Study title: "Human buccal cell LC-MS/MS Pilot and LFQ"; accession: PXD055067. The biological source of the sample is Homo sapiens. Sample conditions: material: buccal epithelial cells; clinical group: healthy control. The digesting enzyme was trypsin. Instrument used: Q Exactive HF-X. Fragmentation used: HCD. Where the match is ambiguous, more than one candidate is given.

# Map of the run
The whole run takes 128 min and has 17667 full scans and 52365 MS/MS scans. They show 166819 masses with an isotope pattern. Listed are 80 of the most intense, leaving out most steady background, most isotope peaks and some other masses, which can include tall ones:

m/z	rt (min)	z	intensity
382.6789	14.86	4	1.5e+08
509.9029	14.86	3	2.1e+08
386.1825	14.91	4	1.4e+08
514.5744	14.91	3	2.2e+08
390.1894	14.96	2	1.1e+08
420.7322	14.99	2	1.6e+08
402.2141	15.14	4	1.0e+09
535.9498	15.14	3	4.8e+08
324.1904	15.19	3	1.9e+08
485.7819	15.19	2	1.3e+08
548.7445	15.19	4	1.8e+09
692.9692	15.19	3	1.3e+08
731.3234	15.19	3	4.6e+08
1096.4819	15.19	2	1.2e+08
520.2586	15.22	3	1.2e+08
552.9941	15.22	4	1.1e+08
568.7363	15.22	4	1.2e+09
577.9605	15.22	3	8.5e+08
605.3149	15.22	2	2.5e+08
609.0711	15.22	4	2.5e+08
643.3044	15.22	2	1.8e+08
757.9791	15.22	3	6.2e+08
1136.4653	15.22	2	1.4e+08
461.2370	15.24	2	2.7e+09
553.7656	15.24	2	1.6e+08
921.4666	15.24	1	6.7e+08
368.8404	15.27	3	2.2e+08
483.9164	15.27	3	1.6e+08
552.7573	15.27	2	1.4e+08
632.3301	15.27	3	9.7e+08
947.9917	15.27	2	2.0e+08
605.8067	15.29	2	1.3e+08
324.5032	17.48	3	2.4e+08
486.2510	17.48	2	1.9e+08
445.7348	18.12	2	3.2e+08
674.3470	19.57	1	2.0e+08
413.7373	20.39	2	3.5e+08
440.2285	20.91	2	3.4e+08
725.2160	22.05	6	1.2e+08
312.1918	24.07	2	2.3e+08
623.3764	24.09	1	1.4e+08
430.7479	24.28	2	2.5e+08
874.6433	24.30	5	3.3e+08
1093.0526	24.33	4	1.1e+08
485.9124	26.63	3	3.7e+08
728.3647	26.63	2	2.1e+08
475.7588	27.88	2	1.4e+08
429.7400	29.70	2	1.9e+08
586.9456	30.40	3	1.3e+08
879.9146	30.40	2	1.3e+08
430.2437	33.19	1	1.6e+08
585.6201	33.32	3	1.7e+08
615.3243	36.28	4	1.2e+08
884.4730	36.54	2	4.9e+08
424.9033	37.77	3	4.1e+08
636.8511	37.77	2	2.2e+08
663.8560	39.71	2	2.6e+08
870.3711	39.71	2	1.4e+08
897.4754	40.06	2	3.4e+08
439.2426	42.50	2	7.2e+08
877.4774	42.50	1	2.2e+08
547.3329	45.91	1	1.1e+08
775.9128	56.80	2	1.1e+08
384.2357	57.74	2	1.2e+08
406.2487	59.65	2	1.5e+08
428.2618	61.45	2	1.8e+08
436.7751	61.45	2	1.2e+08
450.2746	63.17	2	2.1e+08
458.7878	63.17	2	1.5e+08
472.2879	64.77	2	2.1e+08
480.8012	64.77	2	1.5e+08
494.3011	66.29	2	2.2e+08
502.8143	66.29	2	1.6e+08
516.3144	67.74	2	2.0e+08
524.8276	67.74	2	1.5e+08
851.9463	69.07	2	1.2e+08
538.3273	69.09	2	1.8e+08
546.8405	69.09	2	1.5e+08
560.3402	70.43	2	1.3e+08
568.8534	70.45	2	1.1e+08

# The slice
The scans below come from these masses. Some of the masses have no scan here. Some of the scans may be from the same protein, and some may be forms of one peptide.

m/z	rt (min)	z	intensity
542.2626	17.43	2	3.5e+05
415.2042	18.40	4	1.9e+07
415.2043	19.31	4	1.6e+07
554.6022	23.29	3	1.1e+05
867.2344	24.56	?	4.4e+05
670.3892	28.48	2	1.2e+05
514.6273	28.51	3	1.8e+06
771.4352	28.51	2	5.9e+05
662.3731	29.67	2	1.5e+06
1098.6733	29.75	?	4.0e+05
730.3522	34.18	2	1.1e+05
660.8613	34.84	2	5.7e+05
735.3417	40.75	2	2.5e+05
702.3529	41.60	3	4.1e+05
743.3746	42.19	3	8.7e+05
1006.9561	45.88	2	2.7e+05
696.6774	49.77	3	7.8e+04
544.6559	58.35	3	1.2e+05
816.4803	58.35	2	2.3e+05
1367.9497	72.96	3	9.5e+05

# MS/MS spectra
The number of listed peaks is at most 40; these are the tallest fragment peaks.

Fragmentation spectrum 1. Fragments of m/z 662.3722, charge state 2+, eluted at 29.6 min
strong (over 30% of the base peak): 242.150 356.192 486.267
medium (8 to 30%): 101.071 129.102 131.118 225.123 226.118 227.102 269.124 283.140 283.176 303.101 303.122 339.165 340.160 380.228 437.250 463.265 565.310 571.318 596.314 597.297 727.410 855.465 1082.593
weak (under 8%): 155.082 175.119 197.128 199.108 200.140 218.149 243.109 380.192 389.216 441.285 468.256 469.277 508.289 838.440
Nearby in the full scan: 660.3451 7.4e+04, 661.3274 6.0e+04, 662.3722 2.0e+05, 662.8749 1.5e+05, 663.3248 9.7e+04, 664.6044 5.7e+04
What each peak is:
218.15 → y2
389.22 → y4
486.27 → y5
727.41 → y7
855.47 → y8
1082.59 → y10
242.15 → b2
356.19 → b3
469.28 → b4
129.10 → y1-H2O
200.14 → y2-H2O
597.30 → y6-NH3
838.44 → y8-NH3
225.12 → b2-NH3
339.17 → b3-NH3
441.29 → a4
155.08 → int PG
226.12 → int QP
243.11 → int QN
269.12 → int PGN
283.14 → int QPG
340.16 → int PGNA
101.07 → imm. Q
Candidate: LQNLQLQPGNAK
Estimated confidence: 99%
Lower-ranked matches: none close

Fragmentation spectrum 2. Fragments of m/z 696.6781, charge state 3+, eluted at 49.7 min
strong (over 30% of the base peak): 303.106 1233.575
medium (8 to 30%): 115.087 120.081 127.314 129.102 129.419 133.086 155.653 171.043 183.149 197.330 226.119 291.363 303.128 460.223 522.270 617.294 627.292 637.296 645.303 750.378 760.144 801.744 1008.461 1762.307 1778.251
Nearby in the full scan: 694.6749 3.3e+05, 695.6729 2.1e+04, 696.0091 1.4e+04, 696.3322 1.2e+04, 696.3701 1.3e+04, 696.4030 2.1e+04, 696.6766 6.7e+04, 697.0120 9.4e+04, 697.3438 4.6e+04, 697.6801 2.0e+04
What each peak is:
226.12 → y3++
522.27 → y4
637.30 → y5
750.38 → y6
1008.46 → y8
1233.58 → y10
617.29 → y10++
460.22 → b5
645.30 → b7
627.29 → b7-H2O
Candidate: AM(+15.99)AGLGQPLPQEELDAM(+31.99)IR
Estimated confidence: 40%
Lower-ranked matches: none close

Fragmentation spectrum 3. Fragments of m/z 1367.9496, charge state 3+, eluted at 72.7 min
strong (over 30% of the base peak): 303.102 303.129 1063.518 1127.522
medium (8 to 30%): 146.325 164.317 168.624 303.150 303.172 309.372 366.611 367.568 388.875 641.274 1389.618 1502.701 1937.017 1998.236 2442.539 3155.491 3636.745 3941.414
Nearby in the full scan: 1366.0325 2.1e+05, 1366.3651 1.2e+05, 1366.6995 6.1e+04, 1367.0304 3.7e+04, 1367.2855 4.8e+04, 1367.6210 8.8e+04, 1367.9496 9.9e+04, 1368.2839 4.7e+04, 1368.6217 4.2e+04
What each peak is:
641.27 → y5
1127.52 → y9
1389.62 → y11
1502.70 → y12
Candidate: SLGQNPTEAELQDMINEVDADGNGTIDFPEFLTMM(+31.99)AR
Estimated confidence: 20%
Lower-ranked matches: SLGQNPTEAELQDMINEVDADGNGTIDFPEFLTM(+31.99)MAR (20%)
The doubt is over which residue is modified.

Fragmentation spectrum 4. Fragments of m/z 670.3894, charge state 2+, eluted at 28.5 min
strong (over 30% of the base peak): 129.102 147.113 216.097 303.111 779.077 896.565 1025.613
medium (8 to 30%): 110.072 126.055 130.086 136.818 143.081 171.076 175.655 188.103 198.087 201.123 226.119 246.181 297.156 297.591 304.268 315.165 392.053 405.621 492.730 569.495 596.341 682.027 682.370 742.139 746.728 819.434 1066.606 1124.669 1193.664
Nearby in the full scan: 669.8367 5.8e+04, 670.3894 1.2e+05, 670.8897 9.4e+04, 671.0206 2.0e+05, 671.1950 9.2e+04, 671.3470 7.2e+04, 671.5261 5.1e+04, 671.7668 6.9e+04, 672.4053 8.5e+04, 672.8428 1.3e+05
What each peak is:
147.11 → y1
246.18 → y2
896.57 → y8
1025.61 → y9
1124.67 → y10
216.10 → b2
315.17 → b3
1193.66 → b11
129.10 → y1-H2O
130.09 → y1-NH3
198.09 → b2-H2O
297.16 → b3-H2O
188.10 → a2
201.12 → int TV
Candidate: NTVEPLRGNLVK
Estimated confidence: 90%
Lower-ranked matches: none close

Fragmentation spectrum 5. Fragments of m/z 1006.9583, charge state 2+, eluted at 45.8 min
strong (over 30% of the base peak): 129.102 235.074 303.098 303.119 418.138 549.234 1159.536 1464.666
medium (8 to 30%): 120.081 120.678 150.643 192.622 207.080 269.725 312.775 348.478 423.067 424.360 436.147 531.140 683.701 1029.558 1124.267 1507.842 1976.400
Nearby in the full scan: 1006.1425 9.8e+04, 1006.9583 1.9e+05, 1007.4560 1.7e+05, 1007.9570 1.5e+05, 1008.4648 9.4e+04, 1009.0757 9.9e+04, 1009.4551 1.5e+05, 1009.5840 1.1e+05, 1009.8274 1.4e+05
What each peak is:
1159.54 → y10
1464.67 → y13
235.07 → b2
436.15 → b4
549.23 → b5
129.10 → y1-H2O
418.14 → b4-H2O
207.08 → a2
120.08 → imm. F
Candidate: M(+31.99)ASNIFGTPEENQASWAK
Estimated confidence: 40%
Lower-ranked matches: none close

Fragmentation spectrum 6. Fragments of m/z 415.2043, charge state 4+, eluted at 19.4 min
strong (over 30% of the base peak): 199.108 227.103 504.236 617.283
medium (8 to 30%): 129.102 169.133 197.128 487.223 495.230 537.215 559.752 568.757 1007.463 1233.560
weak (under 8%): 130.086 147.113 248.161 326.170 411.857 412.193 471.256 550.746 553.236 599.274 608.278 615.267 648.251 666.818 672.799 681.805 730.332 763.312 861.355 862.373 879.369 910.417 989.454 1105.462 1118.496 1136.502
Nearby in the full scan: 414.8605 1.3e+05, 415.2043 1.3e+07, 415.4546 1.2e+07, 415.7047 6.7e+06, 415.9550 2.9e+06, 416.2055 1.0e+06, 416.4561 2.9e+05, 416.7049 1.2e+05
What each peak is:
147.11 → y1
248.16 → y2
730.33 → b7
129.10 → y1-H2O
130.09 → y1-NH3
Candidate: KTAQEGDHGSHVYTK
Estimated confidence: 60%
Lower-ranked matches: none close

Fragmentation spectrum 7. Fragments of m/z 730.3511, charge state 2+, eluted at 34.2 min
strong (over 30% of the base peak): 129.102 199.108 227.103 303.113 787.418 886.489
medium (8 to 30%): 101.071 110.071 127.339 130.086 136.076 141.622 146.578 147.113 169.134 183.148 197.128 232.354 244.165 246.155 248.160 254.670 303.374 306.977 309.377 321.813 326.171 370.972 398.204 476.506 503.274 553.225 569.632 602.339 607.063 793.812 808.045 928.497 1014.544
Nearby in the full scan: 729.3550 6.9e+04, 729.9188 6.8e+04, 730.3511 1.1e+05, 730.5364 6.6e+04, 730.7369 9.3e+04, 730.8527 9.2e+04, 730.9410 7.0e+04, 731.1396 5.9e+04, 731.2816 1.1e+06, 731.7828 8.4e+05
What each peak is:
246.16 → y2
503.27 → y4
602.34 → y5
787.42 → y7
886.49 → y8
1014.54 → y9
101.07 → imm. Q
Candidate: GDSGEQVGQVAWAR
Estimated confidence: 90%
Lower-ranked matches: none close

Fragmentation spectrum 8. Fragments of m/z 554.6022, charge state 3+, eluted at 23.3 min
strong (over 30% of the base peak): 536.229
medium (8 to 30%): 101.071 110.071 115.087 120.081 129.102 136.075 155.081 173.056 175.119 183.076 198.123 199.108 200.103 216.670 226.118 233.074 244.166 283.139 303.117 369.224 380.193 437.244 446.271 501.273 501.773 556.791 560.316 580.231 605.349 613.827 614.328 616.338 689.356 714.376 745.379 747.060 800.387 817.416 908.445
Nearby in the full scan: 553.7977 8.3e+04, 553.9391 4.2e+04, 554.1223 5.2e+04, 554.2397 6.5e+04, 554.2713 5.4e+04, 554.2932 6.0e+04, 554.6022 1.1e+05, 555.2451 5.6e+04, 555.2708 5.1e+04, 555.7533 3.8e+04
What each peak is:
175.12 → y1
446.27 → y4
560.32 → y5
689.36 → y6
817.42 → y7
200.10 → b2
800.39 → y7-NH3
183.08 → b2-NH3
283.14 → b3-CH4SO
580.23 → b5-H2O
101.07 → a1
110.07 → imm. H
120.08 → imm. F
Candidate: QAM(+15.99)NHFVQENGTLR selected as M+1
Estimated confidence: 85%
Lower-ranked matches: none close

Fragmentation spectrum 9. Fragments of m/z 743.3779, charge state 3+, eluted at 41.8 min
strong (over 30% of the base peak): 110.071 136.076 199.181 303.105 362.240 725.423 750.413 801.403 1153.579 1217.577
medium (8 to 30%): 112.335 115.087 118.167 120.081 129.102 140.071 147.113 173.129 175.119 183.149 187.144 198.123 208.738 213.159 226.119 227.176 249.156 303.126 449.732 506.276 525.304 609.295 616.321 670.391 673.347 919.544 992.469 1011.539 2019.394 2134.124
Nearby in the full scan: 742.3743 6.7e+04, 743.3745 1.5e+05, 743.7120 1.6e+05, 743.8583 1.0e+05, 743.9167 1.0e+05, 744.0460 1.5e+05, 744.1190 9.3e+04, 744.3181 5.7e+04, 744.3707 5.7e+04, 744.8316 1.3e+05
What each peak is:
175.12 → y1
506.28 → y4
992.47 → y8
1217.58 → y10
609.30 → y10++
616.32 → b6
673.35 → b7
801.40 → b8
449.73 → b9++
1011.54 → b10
670.39 → y6-CH4SO
1153.58 → y10-CH4SO
Candidate: RAM(+15.99)AGLGQPLPQEELDAM(+15.99)IR
Estimated confidence: 90%
Lower-ranked matches: none close

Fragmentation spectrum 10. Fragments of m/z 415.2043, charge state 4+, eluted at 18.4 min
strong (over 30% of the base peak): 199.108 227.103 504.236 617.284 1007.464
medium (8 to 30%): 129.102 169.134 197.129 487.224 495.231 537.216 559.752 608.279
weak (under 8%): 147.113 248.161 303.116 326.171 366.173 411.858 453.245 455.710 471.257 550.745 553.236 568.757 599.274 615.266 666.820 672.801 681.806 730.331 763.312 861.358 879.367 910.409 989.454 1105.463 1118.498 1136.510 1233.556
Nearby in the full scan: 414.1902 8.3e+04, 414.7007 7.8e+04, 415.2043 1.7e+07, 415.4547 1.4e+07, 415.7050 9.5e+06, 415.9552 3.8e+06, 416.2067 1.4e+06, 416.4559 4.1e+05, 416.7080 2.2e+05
What each peak is:
147.11 → y1
248.16 → y2
730.33 → b7
129.10 → y1-H2O
Candidate: KTAQEGDHGSHVYTK
Estimated confidence: 40%
Lower-ranked matches: none close

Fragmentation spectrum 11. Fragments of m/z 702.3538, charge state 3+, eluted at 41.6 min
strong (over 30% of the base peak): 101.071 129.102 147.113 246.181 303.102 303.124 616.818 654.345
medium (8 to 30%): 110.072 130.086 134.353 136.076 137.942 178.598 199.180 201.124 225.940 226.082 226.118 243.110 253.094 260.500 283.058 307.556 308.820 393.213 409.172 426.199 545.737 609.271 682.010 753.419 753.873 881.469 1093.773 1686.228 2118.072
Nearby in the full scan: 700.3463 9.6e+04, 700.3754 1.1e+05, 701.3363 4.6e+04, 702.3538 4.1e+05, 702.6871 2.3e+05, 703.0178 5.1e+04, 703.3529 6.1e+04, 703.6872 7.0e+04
What each peak is:
147.11 → y1
246.18 → y2
654.35 → y6
753.42 → y7
881.47 → y8
616.82 → y11++
243.11 → b2
129.10 → y1-H2O
130.09 → y1-NH3
226.08 → b2-NH3
426.20 → b4-NH3
101.07 → a1
201.12 → int LS
253.09 → int HD
409.17 → int SSAY
110.07 → imm. H
136.08 → imm. Y
Candidate: QNLSRSWHDVQVSSAYVK selected as M+1
Estimated confidence: 45%
Lower-ranked matches: QN(+0.98)LSRSWHDVQVSSAYVK (35%); Q(+0.98)NLSRSWHDVQVSSAYVK (5%)
Deamidation and a 13C precursor both add about 1 Da.

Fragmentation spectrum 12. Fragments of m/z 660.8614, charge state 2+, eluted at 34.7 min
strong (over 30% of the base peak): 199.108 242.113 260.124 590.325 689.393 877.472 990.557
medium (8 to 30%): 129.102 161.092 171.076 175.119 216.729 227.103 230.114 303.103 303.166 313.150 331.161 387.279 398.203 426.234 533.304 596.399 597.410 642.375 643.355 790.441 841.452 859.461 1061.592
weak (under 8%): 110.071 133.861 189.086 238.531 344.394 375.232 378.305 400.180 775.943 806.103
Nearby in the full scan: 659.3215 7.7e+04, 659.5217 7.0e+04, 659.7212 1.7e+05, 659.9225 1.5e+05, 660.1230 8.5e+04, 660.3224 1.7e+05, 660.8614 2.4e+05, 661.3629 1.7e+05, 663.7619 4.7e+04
What each peak is:
175.12 → y1
375.23 → y3
533.30 → y5
590.33 → y6
689.39 → y7
790.44 → y8
877.47 → y9
990.56 → y10
1061.59 → y11
189.09 → b2
260.12 → b3
331.16 → b4
859.46 → y9-H2O
171.08 → b2-H2O
242.11 → b3-H2O
313.15 → b4-H2O
426.23 → b5-H2O
161.09 → a2
303.17 → a4
230.11 → int SAA
Candidate: TSAALSTVGSAISR
Estimated confidence: 99%
Lower-ranked matches: none close

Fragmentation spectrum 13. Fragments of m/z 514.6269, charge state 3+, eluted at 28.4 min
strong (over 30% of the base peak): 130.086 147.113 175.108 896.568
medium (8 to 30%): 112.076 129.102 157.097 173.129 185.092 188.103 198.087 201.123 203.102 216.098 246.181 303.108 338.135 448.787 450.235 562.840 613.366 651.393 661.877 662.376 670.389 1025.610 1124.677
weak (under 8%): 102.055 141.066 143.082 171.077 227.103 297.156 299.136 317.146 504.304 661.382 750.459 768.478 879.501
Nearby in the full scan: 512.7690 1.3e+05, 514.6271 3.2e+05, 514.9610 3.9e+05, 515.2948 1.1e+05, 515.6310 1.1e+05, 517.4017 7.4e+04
Against scan 4, the neutral mass is about 202.09 Da heavier. The two peak together, so the shorter may have broken off the longer in the ion source. Shared peaks include scan 4's y1, y2, y8, y9 and y10.
What each peak is:
147.11 → y1
246.18 → y2
896.57 → y8
448.79 → y8++
1025.61 → y9
1124.68 → y10
562.84 → y10++
613.37 → y11++
670.39 → y12++
203.10 → b2
317.15 → b3
129.10 → y1-H2O
130.09 → y1-NH3
504.30 → y9-H2O++
661.38 → y12-H2O++
661.88 → y12-NH3++
185.09 → b2-H2O
299.14 → b3-H2O
175.11 → a2
173.13 → int TV-CO
188.10 → int TN-CO
198.09 → int TN-H2O
201.12 → int TV
216.10 → int TN
227.10 → int EP
651.39 → int PLRGNL
102.06 → imm. E
662.38 → y12-NH3++ M+1
Candidate: TTNTVEPLRGNLVK
Estimated confidence: 99%
Lower-ranked matches: none close

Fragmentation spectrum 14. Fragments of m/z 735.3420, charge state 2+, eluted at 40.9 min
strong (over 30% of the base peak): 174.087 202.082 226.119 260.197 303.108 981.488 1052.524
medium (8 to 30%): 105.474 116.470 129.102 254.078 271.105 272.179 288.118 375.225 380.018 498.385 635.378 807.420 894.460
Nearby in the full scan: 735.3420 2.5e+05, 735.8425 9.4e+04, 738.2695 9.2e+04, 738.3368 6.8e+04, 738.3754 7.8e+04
What each peak is:
260.20 → y2
375.23 → y3
635.38 → y5
807.42 → y7
894.46 → y8
981.49 → y9
1052.52 → y10
202.08 → b2
129.10 → y1-H2O
271.11 → b3-H2O
174.09 → a2
288.12 → int SEA
Candidate: NSSEASSGDFLDLK
Estimated confidence: 99%
Lower-ranked matches: none close

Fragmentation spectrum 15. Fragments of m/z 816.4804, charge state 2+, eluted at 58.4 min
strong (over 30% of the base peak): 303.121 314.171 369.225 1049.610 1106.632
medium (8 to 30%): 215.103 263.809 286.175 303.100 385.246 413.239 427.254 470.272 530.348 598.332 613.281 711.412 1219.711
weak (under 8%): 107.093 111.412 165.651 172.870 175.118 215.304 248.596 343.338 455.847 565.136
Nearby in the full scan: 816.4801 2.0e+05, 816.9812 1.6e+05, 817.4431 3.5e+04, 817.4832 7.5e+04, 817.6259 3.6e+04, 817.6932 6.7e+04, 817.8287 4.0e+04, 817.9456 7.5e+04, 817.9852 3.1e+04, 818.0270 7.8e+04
What each peak is:
175.12 → y1
369.23 → y3
470.27 → y4
598.33 → y5
711.41 → y6
1049.61 → y9
1106.63 → y10
1219.71 → y11
215.10 → b2
314.17 → b3
413.24 → b4
286.18 → a3
385.25 → a4
427.25 → int DVVL
Candidate: VDVVLGPIQLQTPPR
Estimated confidence: 99%
Lower-ranked matches: none close

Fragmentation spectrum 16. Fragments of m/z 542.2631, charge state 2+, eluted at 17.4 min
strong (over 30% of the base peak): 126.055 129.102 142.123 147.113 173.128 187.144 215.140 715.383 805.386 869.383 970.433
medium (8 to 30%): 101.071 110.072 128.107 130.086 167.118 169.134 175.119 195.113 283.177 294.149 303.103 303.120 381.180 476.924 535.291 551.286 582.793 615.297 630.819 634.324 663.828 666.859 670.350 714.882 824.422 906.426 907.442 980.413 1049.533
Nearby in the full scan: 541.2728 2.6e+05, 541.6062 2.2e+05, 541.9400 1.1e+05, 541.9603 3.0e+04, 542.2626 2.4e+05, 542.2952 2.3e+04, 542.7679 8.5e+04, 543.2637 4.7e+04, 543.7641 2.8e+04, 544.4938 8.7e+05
What each peak is:
147.11 → y1
381.18 → y3
551.29 → y5
869.38 → y8
970.43 → y9
215.14 → b2
129.10 → y1-H2O
130.09 → y1-NH3
634.32 → y6-CH4SO
805.39 → y8-CH4SO
187.14 → a2
Candidate: ITGNM(+15.99)GLAM(+31.99)K
Estimated confidence: 90%
Lower-ranked matches: none close

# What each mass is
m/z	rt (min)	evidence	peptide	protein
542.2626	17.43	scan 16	ITGNM(+15.99)GLAM(+31.99)K	SCP2
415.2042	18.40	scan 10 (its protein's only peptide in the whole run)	KTAQEGDHGSHVYTK (only a guess)	A2M, if the peptide is right (rests on one peptide)
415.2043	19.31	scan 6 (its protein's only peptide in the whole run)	KTAQEGDHGSHVYTK (uncertain)	A2M, if the peptide is right (rests on one peptide)
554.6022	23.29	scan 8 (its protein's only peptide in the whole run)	QAM(+15.99)NHFVQENGTLR selected as M+1	NECTIN4 (rests on one peptide)
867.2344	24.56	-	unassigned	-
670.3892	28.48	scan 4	NTVEPLRGNLVK	LY6D
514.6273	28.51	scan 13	TTNTVEPLRGNLVK	LY6D
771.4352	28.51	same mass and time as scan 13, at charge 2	TTNTVEPLRGNLVK	LY6D
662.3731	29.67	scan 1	LQNLQLQPGNAK	SCP2
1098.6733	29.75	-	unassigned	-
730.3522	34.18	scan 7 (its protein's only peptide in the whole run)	GDSGEQVGQVAWAR	NECTIN4 (rests on one peptide)
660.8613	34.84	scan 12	TSAALSTVGSAISR	TPD52L2
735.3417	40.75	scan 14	NSSEASSGDFLDLK	JPT1
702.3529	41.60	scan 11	QNLSRSWHDVQVSSAYVK selected as M+1 (uncertain)	TPD52L2
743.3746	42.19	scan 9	RAM(+15.99)AGLGQPLPQEELDAM(+15.99)IR	CALML5, a contaminant
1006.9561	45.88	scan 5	M(+31.99)ASNIFGTPEENQASWAK (only a guess)	JPT1, if the peptide is right
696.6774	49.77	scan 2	AM(+15.99)AGLGQPLPQEELDAM(+31.99)IR (only a guess)	CALML5, a contaminant, if the peptide is right
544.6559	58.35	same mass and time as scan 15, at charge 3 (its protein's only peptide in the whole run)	VDVVLGPIQLQTPPR	DMBT1 (rests on one peptide)
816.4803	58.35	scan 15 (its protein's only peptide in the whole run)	VDVVLGPIQLQTPPR	DMBT1 (rests on one peptide)
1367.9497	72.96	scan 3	SLGQNPTEAELQDMINEVDADGNGTIDFPEFLTMM(+31.99)AR (only a guess)	CALM1, if the peptide is right

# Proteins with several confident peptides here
- Scans 1 and 16: 2 peptides of Sterol carrier protein 2 (SCP2, P22307). These scans cover residues 525-546 of its 547 residues.
- Scans 4 and 13: 2 peptides of Lymphocyte antigen 6D (LY6D, Q14210). These scans cover residues 47-60 of its 128 residues.
- Scans 7 and 8: 2 peptides of Nectin-4 (NECTIN4, Q96NY8). These scans cover residues 56-69 and 480-493 of its 510 residues.
- Scans 11 and 12: 2 peptides of Tumor protein D54 (TPD52L2, O43399). These scans cover residues 91-108 and 140-153 of its 206 residues.